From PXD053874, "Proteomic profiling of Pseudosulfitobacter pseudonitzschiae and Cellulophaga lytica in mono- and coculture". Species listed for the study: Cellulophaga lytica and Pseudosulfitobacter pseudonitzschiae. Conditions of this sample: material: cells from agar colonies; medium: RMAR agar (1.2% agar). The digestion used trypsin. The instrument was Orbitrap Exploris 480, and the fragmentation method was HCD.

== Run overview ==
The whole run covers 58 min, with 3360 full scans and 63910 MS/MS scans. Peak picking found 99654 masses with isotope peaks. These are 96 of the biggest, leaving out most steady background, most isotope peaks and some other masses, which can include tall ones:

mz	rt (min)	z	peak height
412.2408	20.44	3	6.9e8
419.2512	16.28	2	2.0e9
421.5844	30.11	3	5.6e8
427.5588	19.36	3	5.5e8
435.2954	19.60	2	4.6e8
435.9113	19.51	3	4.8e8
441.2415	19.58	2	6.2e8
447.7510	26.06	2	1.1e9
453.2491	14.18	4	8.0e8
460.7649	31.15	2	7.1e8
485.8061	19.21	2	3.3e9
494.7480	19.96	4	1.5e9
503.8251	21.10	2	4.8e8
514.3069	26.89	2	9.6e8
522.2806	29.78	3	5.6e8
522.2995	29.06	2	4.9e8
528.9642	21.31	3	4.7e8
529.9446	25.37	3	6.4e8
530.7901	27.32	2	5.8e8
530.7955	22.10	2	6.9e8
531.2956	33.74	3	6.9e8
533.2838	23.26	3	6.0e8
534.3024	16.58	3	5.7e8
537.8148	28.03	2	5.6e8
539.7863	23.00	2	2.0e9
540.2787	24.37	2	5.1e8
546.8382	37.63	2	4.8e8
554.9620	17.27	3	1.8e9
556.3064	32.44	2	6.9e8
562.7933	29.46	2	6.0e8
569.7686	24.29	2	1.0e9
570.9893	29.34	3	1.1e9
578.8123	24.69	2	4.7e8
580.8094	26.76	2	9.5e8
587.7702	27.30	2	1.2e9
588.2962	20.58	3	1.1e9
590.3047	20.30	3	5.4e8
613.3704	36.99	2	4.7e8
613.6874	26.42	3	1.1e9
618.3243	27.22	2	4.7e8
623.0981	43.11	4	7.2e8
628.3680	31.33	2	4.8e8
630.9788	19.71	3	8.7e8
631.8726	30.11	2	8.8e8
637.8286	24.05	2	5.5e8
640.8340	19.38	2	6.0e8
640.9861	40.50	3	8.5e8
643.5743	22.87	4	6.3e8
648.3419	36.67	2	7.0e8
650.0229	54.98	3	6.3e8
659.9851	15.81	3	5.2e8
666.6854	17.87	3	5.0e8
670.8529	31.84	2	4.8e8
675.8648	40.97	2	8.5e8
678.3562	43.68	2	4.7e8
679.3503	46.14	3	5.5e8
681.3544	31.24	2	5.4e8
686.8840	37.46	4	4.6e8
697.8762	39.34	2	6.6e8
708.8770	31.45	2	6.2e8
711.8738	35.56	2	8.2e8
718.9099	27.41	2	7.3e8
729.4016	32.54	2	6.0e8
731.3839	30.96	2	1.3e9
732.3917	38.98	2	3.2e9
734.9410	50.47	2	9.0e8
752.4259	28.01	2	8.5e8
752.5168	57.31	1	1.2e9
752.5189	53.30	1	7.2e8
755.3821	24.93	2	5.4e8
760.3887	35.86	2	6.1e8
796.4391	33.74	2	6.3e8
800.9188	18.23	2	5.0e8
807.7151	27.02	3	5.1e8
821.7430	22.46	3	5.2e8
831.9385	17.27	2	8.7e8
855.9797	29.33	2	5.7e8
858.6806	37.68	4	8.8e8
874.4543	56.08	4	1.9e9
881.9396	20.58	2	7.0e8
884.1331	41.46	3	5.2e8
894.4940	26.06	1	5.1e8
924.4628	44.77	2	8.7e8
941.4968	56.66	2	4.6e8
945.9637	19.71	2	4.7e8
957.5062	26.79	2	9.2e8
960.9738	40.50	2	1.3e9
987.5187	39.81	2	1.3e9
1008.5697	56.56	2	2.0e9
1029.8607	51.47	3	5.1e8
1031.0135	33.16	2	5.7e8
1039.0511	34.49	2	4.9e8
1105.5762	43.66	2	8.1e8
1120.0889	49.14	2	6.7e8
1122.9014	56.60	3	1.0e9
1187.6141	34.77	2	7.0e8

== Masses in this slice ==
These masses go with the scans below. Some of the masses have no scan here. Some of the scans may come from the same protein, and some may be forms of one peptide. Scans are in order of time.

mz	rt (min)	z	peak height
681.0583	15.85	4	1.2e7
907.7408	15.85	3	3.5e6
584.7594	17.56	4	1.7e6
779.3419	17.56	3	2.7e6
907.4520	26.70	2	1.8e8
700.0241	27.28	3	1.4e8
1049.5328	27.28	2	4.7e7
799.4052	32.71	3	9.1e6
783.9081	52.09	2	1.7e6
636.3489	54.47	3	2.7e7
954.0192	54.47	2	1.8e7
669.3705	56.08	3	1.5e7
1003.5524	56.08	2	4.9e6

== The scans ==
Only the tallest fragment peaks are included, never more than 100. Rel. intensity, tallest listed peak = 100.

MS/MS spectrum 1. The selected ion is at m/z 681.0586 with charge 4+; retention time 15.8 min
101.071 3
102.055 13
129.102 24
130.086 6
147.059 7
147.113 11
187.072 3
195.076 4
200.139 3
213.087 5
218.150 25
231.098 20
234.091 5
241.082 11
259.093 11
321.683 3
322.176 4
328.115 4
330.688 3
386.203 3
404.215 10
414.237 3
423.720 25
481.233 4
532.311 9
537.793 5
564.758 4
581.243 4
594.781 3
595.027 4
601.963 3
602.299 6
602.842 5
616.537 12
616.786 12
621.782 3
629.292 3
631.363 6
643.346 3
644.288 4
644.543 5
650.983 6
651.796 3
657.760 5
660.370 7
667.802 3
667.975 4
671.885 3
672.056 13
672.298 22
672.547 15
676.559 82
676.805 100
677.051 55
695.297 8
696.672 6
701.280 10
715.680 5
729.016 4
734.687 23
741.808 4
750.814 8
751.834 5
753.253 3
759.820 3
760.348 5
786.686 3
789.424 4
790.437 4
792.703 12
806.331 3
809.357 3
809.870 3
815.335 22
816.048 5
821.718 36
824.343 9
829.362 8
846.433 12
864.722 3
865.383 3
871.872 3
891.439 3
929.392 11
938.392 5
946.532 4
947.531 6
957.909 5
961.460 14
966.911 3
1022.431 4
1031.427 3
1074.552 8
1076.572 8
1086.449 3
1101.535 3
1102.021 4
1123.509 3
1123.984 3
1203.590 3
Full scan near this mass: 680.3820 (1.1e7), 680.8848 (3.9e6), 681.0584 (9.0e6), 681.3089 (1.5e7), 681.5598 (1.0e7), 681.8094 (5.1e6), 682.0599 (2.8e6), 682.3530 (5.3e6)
Peaks accounted for:
mz,ion
147.113,y1
218.150,y2
404.215,y4
532.311,y5
660.370,y6
330.688,y6^2
846.433,y8
423.720,y8^2
961.460,y9
481.233,y9^2
1074.552,y10
1203.590,y11
602.299,y11^2
601.963,y16^3
650.983,y17^3
696.672,y18^3
715.680,y19^3
1101.535,y20^2
734.687,y20^3
792.703,y21^3
594.781,y21^4
821.718,y22^3
616.537,y22^4
864.722,y23^3
259.093,b2
759.820,b13^2
824.343,b14^2
938.392,b16^2
966.911,b17^2
1031.427,b18^2
129.102,y1-H2O
130.086,y1-NH3
200.139,y2-H2O
386.203,y4-H2O
643.346,y6-NH3
321.683,y6-H2O^2
322.176,y6-NH3^2
241.082,b2-H2O
328.115,b3-H2O
657.760,b11-H2O^2
701.280,b12-H2O^2
750.814,b13-H2O^2
815.335,b14-H2O^2
871.872,b15-H2O^2
929.392,b16-H2O^2
957.909,b17-H2O^2
1022.431,b18-H2O^2
1086.449,b19-H2O^2
102.055,a1
231.098,a2
676.559,prec-H2O^4
676.805,prec-NH3^4
187.072,int. GE
101.071,immonium Q
595.027,y21^4 13C
616.786,y22^4 13C
677.051,prec-NH3^4 13C
Peptide call: EESC[+71.0371]GGHFREESVELDGEQKGEAK (prob. 0.90)
Source protein: succinate dehydrogenase (Celly_1407, F0RHX0)

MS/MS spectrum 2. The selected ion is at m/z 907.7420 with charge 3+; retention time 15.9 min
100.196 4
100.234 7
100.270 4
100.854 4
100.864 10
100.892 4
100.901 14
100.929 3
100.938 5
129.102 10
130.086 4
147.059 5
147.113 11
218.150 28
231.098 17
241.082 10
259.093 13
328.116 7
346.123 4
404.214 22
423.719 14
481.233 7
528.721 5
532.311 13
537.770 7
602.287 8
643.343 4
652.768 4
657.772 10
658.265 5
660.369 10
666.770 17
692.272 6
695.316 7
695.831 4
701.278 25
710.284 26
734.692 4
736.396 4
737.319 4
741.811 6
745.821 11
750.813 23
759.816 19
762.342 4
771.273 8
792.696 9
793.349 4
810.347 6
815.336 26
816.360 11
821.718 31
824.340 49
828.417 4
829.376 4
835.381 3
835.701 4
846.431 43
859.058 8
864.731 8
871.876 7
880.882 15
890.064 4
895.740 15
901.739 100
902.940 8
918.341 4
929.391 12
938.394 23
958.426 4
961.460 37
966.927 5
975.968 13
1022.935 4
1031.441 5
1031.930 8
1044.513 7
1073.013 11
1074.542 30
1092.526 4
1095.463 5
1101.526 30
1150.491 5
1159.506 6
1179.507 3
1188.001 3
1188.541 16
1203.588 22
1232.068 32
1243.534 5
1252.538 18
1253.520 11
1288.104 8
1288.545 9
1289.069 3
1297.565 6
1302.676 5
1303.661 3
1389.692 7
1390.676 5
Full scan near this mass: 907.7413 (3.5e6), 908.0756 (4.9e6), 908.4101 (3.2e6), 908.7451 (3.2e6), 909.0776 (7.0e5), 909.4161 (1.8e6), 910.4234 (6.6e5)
Same neutral mass as scan 1, in a different charge state and at about the same time. The peaks in common include scan 1's y9, y9^2, y10, y11, y20^2, y21^3, y22^3 and y23^3.
Peaks accounted for:
mz,ion
147.113,y1
218.150,y2
404.214,y4
532.311,y5
660.369,y6
846.431,y8
423.719,y8^2
961.460,y9
481.233,y9^2
1074.542,y10
537.770,y10^2
1203.588,y11
1389.692,y13
975.968,y17^2
1044.513,y18^2
1073.013,y19^2
1101.526,y20^2
1188.541,y21^2
792.696,y21^3
1232.068,y22^2
821.718,y22^3
864.731,y23^3
259.093,b2
346.123,b3
771.273,b7
918.341,b8
666.770,b11^2
710.284,b12^2
759.816,b13^2
824.340,b14^2
880.882,b15^2
938.394,b16^2
1095.463,b19^2
1159.506,b20^2
1252.538,b22^2
129.102,y1-H2O
130.086,y1-NH3
643.343,y6-NH3
828.417,y8-H2O
1092.526,y20-H2O^2
241.082,b2-H2O
328.116,b3-H2O
528.721,b9-H2O^2
701.278,b12-H2O^2
750.813,b13-H2O^2
815.336,b14-H2O^2
871.876,b15-H2O^2
929.391,b16-H2O^2
1150.491,b20-H2O^2
1179.507,b21-NH3^2
1243.534,b22-H2O^2
231.098,a2
901.739,prec-H2O^3
Peptide call: EESC[+71.0371]GGHFREESVELDGEQKGEAK (prob. 0.90)
Source protein: succinate dehydrogenase (Celly_1407, F0RHX0)

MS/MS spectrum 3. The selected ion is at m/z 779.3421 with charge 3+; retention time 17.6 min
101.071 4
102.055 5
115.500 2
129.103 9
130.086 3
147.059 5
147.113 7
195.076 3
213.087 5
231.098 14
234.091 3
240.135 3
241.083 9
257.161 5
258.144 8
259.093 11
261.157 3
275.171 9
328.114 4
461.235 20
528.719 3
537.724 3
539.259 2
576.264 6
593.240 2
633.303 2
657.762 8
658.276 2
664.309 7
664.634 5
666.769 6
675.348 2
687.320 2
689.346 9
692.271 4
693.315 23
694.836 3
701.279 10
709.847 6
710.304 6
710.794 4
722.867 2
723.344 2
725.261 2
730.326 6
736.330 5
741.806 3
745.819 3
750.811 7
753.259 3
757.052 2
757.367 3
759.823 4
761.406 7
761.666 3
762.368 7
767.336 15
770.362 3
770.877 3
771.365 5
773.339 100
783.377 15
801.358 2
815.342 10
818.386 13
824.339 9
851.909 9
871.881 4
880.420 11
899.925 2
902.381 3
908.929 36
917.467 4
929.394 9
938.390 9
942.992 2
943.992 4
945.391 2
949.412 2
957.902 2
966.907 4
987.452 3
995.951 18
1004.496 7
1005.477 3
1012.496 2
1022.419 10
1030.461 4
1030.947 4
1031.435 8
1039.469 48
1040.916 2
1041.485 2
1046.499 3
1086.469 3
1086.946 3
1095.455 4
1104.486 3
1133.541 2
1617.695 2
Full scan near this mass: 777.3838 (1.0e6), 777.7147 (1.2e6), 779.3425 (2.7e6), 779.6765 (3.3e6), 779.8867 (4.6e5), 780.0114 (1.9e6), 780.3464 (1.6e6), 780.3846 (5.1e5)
Relative to scan 2, the neutral mass is about 385.20 Da lighter. Recurring here: that scan's b2, b11^2, b13^2, b14^2, b16^2, b19^2 and y1. Shifted by that mass, divided by the ion's charge: scan 2's b20^2 to 966.907 (b17^2 here), y6 to 275.171 (y2 here), y8 to 461.235 (y4 here), y9 to 576.264 (y5 here), y10 to 689.346 (y6 here).
Peaks accounted for:
mz,ion
147.113,y1
275.171,y2
461.235,y4
576.264,y5
689.346,y6
818.386,y7
917.467,y8
1004.496,y9
1133.541,y10
709.847,y12^2
783.377,y13^2
851.909,y14^2
880.420,y15^2
908.929,y16^2
995.951,y17^2
1039.469,y18^2
693.315,y18^3
736.330,y19^3
259.093,b2
537.724,b9^2
666.769,b11^2
759.823,b13^2
824.339,b14^2
938.390,b16^2
966.907,b17^2
1031.435,b18^2
1095.455,b19^2
129.103,y1-H2O
130.086,y1-NH3
257.161,y2-H2O
258.144,y2-NH3
801.358,y7-NH3
987.452,y9-NH3
899.925,y16-H2O^2
1030.461,y18-H2O^2
1030.947,y18-NH3^2
241.083,b2-H2O
328.114,b3-H2O
753.259,b7-H2O
528.719,b9-H2O^2
593.240,b10-H2O^2
657.762,b11-H2O^2
701.279,b12-H2O^2
750.811,b13-H2O^2
815.342,b14-H2O^2
871.881,b15-H2O^2
929.394,b16-H2O^2
957.902,b17-H2O^2
1022.419,b18-H2O^2
1086.946,b19-NH3^2
102.055,a1
231.098,a2
773.339,prec-H2O^3
101.071,immonium Q
Peptide call: EESC[+71.0371]GGHFREESVELDGEQK (prob. 0.90)
Source protein: succinate dehydrogenase (Celly_1407, F0RHX0)

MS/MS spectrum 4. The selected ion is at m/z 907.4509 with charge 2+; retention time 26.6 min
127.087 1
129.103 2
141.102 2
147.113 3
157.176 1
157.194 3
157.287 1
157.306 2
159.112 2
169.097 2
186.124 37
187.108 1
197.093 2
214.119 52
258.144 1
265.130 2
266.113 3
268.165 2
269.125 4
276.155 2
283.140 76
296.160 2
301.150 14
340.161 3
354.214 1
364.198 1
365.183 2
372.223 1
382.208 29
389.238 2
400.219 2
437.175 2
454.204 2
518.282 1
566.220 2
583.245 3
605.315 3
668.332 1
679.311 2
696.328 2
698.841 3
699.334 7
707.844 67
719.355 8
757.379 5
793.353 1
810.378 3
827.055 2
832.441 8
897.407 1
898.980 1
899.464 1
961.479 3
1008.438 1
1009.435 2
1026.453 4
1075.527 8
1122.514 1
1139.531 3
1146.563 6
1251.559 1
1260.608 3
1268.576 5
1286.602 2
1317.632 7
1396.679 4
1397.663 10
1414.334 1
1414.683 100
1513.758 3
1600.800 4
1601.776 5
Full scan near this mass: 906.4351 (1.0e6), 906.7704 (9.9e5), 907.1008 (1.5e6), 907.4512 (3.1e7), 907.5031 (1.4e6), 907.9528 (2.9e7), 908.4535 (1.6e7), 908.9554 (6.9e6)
Peaks accounted for:
mz,ion
147.113,y1
276.155,y2
389.238,y3
518.282,y4
605.315,y5
719.355,y6
832.441,y7
961.479,y8
1075.527,y9
1146.563,y10
1260.608,y11
1317.632,y12
1414.683,y13
707.844,y13^2
1513.758,y14
757.379,y14^2
214.119,b2
301.150,b3
400.219,b4
668.332,b7
129.103,y1-H2O
258.144,y2-H2O
1396.679,y13-H2O
1397.663,y13-NH3
698.841,y13-H2O^2
699.334,y13-NH3^2
197.093,b2-NH3
283.140,b3-H2O
382.208,b4-H2O
186.124,a2
372.223,a4
159.112,int. VS-CO
169.097,int. VS-H2O
187.108,int. VS
269.125,int. PGN
340.161,int. PGNA
454.204,int. PGNAN
583.245,int. PGNANE
Peptide call: NVSVPGNANELNSELEK (prob. 0.99)
Source protein: succinate dehydrogenase (Celly_1407, F0RHX0)

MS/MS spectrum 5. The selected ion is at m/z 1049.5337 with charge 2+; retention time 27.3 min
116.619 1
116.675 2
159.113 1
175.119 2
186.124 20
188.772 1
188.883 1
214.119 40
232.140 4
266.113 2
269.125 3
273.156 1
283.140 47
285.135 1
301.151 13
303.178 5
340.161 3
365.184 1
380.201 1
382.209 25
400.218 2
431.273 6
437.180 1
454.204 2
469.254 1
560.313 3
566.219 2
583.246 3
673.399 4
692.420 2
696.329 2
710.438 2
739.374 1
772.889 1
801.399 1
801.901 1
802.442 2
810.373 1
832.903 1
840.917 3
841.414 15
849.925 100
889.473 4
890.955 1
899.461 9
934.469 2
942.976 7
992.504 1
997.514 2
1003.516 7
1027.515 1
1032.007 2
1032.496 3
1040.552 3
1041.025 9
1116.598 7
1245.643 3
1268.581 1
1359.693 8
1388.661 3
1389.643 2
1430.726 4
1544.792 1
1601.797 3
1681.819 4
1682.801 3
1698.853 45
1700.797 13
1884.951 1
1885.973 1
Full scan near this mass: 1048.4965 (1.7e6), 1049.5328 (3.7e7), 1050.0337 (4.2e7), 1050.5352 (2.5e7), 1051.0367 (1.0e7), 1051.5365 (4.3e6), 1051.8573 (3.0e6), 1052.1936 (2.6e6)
Relative to scan 4, this peptide measures about 284.17 Da heavier. Shared peaks include that scan's b2, b3 and b4. Shifted by that mass: scan 4's y1 to 431.273 (y4 here), y2 to 560.313 (y5 here), y3 to 673.399 (y6 here), y4 to 802.442 (y7 here), y5 to 889.473 (y8 here).
Peaks accounted for:
mz,ion
175.119,y1
232.140,y2
303.178,y3
431.273,y4
560.313,y5
673.399,y6
802.442,y7
889.473,y8
1003.516,y9
1116.598,y10
1245.643,y11
1359.693,y12
1430.726,y13
772.889,y14^2
1601.797,y15
801.399,y15^2
1698.853,y16
849.925,y16^2
899.461,y17^2
1884.951,y18
942.976,y18^2
992.504,y19^2
214.119,b2
301.151,b3
400.218,b4
739.374,b8
1681.819,y16-NH3
840.917,y16-H2O^2
841.414,y16-NH3^2
890.955,y17-NH3^2
934.469,y18-NH3^2
283.140,b3-H2O
382.209,b4-H2O
186.124,a2
273.156,a3
1041.025,prec-NH3^2
269.125,int. PGN
340.161,int. PGNA
454.204,int. PGNAN
583.246,int. PGNANE
801.901,y15^2 13C
Peptide call: NVSVPGNANELNSELEKAGR (prob. 0.99)
Source protein: succinate dehydrogenase (Celly_1407, F0RHX0)

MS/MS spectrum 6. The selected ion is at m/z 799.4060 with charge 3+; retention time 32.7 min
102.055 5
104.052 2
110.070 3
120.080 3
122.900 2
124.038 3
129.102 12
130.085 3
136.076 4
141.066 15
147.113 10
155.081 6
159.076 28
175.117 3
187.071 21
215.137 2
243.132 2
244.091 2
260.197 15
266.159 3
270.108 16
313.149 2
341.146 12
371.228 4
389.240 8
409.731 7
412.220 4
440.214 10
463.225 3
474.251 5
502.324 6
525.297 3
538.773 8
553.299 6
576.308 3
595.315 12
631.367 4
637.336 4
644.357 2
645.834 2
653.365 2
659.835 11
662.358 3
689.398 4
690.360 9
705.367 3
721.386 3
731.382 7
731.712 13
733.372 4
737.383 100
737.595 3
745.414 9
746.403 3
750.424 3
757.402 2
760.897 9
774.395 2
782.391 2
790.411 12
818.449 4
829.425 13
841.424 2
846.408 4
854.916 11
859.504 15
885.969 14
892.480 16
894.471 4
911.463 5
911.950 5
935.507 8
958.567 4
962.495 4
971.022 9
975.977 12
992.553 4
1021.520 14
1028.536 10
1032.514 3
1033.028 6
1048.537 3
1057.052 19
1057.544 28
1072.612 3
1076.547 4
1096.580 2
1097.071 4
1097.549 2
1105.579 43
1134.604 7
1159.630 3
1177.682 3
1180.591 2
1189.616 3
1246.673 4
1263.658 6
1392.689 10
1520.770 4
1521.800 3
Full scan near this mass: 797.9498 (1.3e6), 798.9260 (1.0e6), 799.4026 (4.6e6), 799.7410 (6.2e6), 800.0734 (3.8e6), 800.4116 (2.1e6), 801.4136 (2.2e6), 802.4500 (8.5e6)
Peaks accounted for:
mz,ion
147.113,y1
260.197,y2
389.240,y3
502.324,y4
631.367,y5
745.414,y6
892.480,y7
1021.520,y8
1134.604,y9
1263.658,y10
1392.689,y11
760.897,y12^2
829.425,y13^2
885.969,y14^2
935.507,y15^2
971.022,y16^2
1028.536,y17^2
1057.052,y18^2
1105.579,y19^2
737.383,y19^3
187.071,b2
341.146,b4
129.102,y1-H2O
130.085,y1-NH3
371.228,y3-H2O
1048.537,y18-NH3^2
159.076,a2
313.149,a4
155.081,int. PG
215.137,int. EL-CO
243.132,int. EL
244.091,int. NE
270.108,int. PGD
440.214,int. PGDAV
553.299,int. PGDAVL
102.055,immonium E
110.070,immonium H
120.080,immonium F
Peptide call: GEPGDAVLHKEELEFNEIELK (prob. 0.99)
Source protein: succinate dehydrogenase (Celly_1407, F0RHX0)
Likely interfering peptide: FGM(ox)SSNVGLLINSSR (2+), giving y1 175.117, y4 463.225, y5 576.308, y6 689.398, y8 859.504, y9 958.567, y10 1072.612, y12 1246.673

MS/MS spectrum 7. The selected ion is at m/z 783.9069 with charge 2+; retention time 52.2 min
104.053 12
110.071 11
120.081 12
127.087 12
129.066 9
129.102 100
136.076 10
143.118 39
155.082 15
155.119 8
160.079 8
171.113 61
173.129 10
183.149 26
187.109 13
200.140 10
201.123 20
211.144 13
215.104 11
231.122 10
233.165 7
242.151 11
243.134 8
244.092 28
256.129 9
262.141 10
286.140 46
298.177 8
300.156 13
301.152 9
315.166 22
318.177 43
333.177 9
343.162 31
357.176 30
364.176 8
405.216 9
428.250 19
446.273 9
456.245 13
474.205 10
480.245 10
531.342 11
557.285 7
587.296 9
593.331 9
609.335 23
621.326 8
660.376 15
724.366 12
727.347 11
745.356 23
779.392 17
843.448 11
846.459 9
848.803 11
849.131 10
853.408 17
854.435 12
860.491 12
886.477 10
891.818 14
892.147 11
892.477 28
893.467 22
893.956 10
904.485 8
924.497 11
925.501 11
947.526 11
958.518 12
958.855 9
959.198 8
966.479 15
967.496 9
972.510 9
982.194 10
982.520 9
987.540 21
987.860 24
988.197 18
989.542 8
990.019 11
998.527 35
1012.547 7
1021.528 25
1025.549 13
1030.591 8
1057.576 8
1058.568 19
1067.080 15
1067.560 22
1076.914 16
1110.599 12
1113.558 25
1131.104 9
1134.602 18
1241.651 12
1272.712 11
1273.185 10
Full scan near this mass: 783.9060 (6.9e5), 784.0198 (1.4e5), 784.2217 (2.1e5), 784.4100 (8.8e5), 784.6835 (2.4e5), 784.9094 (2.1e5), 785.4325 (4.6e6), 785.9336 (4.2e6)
Peaks accounted for:
mz,ion
262.141,y2
333.177,y3
480.245,y4
593.331,y5
779.392,y7
892.477,y8
1021.528,y9
1134.602,y10
171.113,b2
286.140,b3
315.166,y3-H2O
143.118,a2
120.081,immonium F
Peptide call: VADFLELGELFAKD (prob. 0.99)
Source protein: succinate dehydrogenase (Celly_1407, F0RHX0)

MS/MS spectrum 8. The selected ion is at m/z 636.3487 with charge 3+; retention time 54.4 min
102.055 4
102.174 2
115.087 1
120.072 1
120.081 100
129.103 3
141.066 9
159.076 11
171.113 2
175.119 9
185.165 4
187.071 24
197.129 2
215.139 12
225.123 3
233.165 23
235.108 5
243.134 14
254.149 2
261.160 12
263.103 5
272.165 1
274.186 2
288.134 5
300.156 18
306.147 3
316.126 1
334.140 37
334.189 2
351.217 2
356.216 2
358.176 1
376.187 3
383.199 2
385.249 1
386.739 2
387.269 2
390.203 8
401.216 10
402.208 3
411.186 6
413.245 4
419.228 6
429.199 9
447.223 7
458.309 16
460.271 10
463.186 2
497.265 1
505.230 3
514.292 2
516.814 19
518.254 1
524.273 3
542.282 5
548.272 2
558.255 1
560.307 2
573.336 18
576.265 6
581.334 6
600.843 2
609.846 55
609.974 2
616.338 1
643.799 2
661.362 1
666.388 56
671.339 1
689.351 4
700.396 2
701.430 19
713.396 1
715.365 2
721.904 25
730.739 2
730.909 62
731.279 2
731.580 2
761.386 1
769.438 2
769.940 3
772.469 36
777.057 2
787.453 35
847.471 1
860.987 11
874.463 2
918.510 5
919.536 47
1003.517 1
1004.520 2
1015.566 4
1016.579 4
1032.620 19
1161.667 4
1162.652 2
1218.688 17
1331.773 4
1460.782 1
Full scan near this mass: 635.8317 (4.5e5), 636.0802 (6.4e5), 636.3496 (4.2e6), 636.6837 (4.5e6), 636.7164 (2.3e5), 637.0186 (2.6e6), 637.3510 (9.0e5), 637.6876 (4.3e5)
Peaks accounted for:
mz,ion
175.119,y1
274.186,y2
387.269,y3
458.309,y4
573.336,y5
701.430,y6
351.217,y6^2
772.469,y7
386.739,y7^2
919.536,y8
460.271,y8^2
1032.620,y9
516.814,y9^2
1161.667,y10
581.334,y10^2
1218.688,y11
609.846,y11^2
1331.773,y12
666.388,y12^2
730.909,y13^2
787.453,y14^2
860.987,y15^2
187.071,b2
334.140,b3
447.223,b4
576.265,b5
689.351,b6
600.843,y11-H2O^2
721.904,y13-H2O^2
316.126,b3-H2O
558.255,b5-H2O
671.339,b6-H2O
159.076,a2
306.147,a3
419.228,a4
548.272,a5
171.113,int. LG
215.139,int. LE-CO
225.123,int. LE-H2O
233.165,int. FL-CO
235.108,int. DF-CO
243.134,int. LE
261.160,int. FL
263.103,int. DF
300.156,int. ELG
356.216,int. LEL
376.187,int. DFL
390.203,int. FLE
429.199,int. ELGE
505.230,int. DFLE
102.055,immonium E
120.081,immonium F
Peptide call: ADFLELGELFAKDALVR (prob. 0.99)
Source protein: succinate dehydrogenase (Celly_1407, F0RHX0)

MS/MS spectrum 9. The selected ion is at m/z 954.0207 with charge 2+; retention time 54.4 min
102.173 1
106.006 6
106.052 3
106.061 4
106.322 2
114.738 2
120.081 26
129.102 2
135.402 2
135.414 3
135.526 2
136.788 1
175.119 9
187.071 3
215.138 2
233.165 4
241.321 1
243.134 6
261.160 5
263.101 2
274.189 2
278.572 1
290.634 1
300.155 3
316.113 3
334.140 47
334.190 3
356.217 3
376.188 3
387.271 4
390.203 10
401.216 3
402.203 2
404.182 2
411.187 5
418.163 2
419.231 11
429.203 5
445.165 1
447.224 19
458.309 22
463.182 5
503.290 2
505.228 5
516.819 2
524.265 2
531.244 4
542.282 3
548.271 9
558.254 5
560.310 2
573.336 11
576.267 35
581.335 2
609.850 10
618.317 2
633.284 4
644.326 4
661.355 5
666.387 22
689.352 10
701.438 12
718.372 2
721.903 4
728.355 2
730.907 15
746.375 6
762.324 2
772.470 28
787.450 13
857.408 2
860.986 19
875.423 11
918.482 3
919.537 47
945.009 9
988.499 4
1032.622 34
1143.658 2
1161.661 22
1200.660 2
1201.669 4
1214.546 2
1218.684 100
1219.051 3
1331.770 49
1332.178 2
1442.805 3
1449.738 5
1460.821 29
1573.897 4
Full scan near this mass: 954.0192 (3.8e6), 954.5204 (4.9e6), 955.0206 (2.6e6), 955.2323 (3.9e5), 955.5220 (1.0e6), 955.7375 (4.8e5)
The same neutral mass as scan 8, in a different charge state and at about the same time. Shared peaks include scan 8's y10^2, y11, y11^2, y12, y12^2, y13^2, y14^2 and y15^2.
Peaks accounted for:
mz,ion
175.119,y1
274.189,y2
387.271,y3
458.309,y4
573.336,y5
701.438,y6
772.470,y7
919.537,y8
1032.622,y9
516.819,y9^2
1161.661,y10
581.335,y10^2
1218.684,y11
609.850,y11^2
1331.770,y12
666.387,y12^2
1460.821,y13
730.907,y13^2
1573.897,y14
787.450,y14^2
860.986,y15^2
187.071,b2
334.140,b3
447.224,b4
576.267,b5
689.352,b6
746.375,b7
875.423,b8
988.499,b9
1449.738,b13
1143.658,y10-H2O
1200.660,y11-H2O
1201.669,y11-NH3
1442.805,y13-H2O
721.903,y13-H2O^2
558.254,b5-H2O
728.355,b7-H2O
857.408,b8-H2O
419.231,a4
548.271,a5
661.355,a6
945.009,prec-H2O^2
215.138,int. LE-CO
233.165,int. FL-CO
243.134,int. LE
261.160,int. FL
263.101,int. DF
300.155,int. ELG
356.217,int. LEL
376.188,int. DFL
390.203,int. FLE
503.290,int. FLEL
505.228,int. DFLE
120.081,immonium F
Peptide call: ADFLELGELFAKDALVR (prob. 0.99)
Source protein: succinate dehydrogenase (Celly_1407, F0RHX0)

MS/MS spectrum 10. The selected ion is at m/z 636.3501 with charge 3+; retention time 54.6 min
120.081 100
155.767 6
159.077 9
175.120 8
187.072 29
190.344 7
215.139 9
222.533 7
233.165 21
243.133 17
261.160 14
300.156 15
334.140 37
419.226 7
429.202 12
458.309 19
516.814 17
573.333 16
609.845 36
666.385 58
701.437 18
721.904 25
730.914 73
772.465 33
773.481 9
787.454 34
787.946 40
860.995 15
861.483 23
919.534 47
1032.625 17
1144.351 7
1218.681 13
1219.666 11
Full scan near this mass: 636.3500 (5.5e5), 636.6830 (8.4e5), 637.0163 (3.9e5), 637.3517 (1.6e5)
The same neutral mass as scan 9, at another charge and at about the same time. The peaks in common include that scan's y9, y9^2, y11, y11^2, y12^2, y13^2, y14^2 and y15^2.
Peaks accounted for:
mz,ion
175.120,y1
458.309,y4
573.333,y5
701.437,y6
772.465,y7
919.534,y8
1032.625,y9
516.814,y9^2
1218.681,y11
609.845,y11^2
666.385,y12^2
730.914,y13^2
787.454,y14^2
860.995,y15^2
187.072,b2
334.140,b3
721.904,y13-H2O^2
159.077,a2
215.139,int. LE-CO
233.165,int. FL-CO
243.133,int. LE
261.160,int. FL
300.156,int. ELG
120.081,immonium F
Peptide call: ADFLELGELFAKDALVR (prob. 0.99)
Source protein: succinate dehydrogenase (Celly_1407, F0RHX0)

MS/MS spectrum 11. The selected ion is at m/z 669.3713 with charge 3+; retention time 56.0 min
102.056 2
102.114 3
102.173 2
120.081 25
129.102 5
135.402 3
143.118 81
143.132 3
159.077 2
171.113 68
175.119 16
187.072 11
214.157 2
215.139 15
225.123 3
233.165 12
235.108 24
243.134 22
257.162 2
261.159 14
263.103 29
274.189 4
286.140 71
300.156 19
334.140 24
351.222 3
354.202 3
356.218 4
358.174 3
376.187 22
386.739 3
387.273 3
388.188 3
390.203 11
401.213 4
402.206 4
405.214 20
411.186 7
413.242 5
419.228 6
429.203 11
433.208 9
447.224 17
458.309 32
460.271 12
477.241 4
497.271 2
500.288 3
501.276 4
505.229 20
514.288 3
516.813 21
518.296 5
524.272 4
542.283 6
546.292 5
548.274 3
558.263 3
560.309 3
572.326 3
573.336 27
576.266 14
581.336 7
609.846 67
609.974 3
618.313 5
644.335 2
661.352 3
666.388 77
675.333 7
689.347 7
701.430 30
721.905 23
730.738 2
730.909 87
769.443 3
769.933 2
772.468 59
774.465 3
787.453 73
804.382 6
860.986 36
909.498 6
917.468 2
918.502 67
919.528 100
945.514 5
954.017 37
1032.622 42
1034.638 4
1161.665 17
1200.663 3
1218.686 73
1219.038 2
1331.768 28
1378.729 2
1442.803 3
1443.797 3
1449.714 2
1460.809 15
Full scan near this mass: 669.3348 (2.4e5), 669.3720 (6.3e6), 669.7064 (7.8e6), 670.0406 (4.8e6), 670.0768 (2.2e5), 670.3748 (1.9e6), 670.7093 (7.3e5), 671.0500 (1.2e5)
Relative to scan 10, this peptide measures about 99.06 Da heavier. Recurring here: scan 10's y9, y9^2, y11, y11^2, y12^2, y13^2, y14^2 and y15^2. Moved by the same mass: that scan's b2 to 286.140 (b3 here), b3 to 433.208 (b4 here).
Peaks accounted for:
mz,ion
175.119,y1
274.189,y2
387.273,y3
458.309,y4
573.336,y5
701.430,y6
351.222,y6^2
772.468,y7
386.739,y7^2
919.528,y8
460.271,y8^2
1032.622,y9
516.813,y9^2
1161.665,y10
581.336,y10^2
1218.686,y11
609.846,y11^2
1331.768,y12
666.388,y12^2
1460.809,y13
730.909,y13^2
787.453,y14^2
860.986,y15^2
918.502,y16^2
954.017,y17^2
171.113,b2
286.140,b3
433.208,b4
546.292,b5
675.333,b6
257.162,y2-NH3
572.326,y10-H2O^2
1442.803,y13-H2O
1443.797,y13-NH3
721.905,y13-H2O^2
909.498,y16-H2O^2
945.514,y17-NH3^2
143.118,a2
405.214,a4
518.296,a5
159.077,int. AD-CO
187.072,int. AD
215.139,int. LE-CO
225.123,int. LE-H2O
233.165,int. FL-CO
235.108,int. DF-CO
243.134,int. LE
261.159,int. FL
263.103,int. DF
300.156,int. ELG
334.140,int. ADF
356.218,int. LEL
376.187,int. DFL
390.203,int. FLE
413.242,int. LELG
447.224,int. ADFL
505.229,int. DFLE
102.056,immonium E
120.081,immonium F
Peptide call: VADFLELGELFAKDALVR (prob. 0.99)
Source protein: succinate dehydrogenase (Celly_1407, F0RHX0)

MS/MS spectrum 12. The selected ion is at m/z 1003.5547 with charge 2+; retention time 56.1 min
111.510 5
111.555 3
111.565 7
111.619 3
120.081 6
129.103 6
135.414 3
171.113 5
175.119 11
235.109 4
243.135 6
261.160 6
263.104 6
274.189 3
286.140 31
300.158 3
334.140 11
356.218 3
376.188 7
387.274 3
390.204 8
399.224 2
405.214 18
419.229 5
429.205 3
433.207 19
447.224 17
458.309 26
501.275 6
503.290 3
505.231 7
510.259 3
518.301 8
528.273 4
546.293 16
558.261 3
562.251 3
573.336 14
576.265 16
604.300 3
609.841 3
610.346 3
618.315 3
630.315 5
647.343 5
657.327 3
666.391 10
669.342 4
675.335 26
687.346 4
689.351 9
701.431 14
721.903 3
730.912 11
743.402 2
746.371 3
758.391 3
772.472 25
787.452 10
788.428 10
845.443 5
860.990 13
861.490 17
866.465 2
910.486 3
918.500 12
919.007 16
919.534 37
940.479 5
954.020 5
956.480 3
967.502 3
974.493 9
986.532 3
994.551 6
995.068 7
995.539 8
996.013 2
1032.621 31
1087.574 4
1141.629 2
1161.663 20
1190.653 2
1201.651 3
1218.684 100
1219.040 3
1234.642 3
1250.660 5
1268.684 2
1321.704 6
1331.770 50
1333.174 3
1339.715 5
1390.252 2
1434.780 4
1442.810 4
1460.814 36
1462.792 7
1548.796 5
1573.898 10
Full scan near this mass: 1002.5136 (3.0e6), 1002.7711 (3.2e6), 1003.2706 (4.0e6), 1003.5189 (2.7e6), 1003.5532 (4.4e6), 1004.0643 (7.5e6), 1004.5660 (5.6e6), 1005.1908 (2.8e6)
Same neutral mass as scan 11, at another charge and at about the same time. The peaks in common include that scan's y12, y12^2, y13, y13^2, y14^2, y15^2, y16^2 and y17^2.
Peaks accounted for:
mz,ion
175.119,y1
274.189,y2
387.274,y3
458.309,y4
573.336,y5
701.431,y6
772.472,y7
919.534,y8
1032.621,y9
1161.663,y10
1218.684,y11
609.841,y11^2
1331.770,y12
666.391,y12^2
1460.814,y13
730.912,y13^2
1573.898,y14
787.452,y14^2
860.990,y15^2
918.500,y16^2
954.020,y17^2
171.113,b2
286.140,b3
433.207,b4
546.293,b5
675.335,b6
788.428,b7
845.443,b8
974.493,b9
1087.574,b10
1234.642,b11
1548.796,b14
1201.651,y11-NH3
1442.810,y13-H2O
721.903,y13-H2O^2
657.327,b6-H2O
956.480,b9-H2O
405.214,a4
518.301,a5
647.343,a6
994.551,prec-H2O^2
235.109,int. DF-CO
243.135,int. LE
261.160,int. FL
263.104,int. DF
300.158,int. ELG
334.140,int. ADF
356.218,int. LEL
376.188,int. DFL
390.204,int. FLE
399.224,int. DALV
447.224,int. ADFL
503.290,int. FLEL
505.231,int. DFLE
120.081,immonium F
610.346,y11^2 13C
861.490,y15^2 13C
919.007,y16^2 13C
Peptide call: VADFLELGELFAKDALVR (prob. 0.99)
Source protein: succinate dehydrogenase (Celly_1407, F0RHX0)

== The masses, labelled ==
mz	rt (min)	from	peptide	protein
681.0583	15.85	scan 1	EESC[+71.0371]GGHFREESVELDGEQKGEAK	succinate dehydrogenase (F0RHX0)
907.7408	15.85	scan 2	EESC[+71.0371]GGHFREESVELDGEQKGEAK	succinate dehydrogenase (F0RHX0)
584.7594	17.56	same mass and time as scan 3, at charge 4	EESC[+71.0371]GGHFREESVELDGEQK	succinate dehydrogenase (F0RHX0)
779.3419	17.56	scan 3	EESC[+71.0371]GGHFREESVELDGEQK	succinate dehydrogenase (F0RHX0)
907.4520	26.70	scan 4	NVSVPGNANELNSELEK	succinate dehydrogenase (F0RHX0)
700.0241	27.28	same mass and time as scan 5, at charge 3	NVSVPGNANELNSELEKAGR	succinate dehydrogenase (F0RHX0)
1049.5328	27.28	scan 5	NVSVPGNANELNSELEKAGR	succinate dehydrogenase (F0RHX0)
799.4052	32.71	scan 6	GEPGDAVLHKEELEFNEIELK	succinate dehydrogenase (F0RHX0)
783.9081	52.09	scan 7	VADFLELGELFAKD	succinate dehydrogenase (F0RHX0)
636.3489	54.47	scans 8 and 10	ADFLELGELFAKDALVR	succinate dehydrogenase (F0RHX0)
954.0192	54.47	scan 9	ADFLELGELFAKDALVR	succinate dehydrogenase (F0RHX0)
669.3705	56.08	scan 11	VADFLELGELFAKDALVR	succinate dehydrogenase (F0RHX0)
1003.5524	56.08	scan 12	VADFLELGELFAKDALVR	succinate dehydrogenase (F0RHX0)

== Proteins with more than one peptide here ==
- Scans 1, 2, 3, 4, 5, 6, 7, 8, 9, 10, 11 and 12: 8 peptides of succinate dehydrogenase (Celly_1407, F0RHX0). These scans cover residues 569-630 and 646-666 of its 671 residues.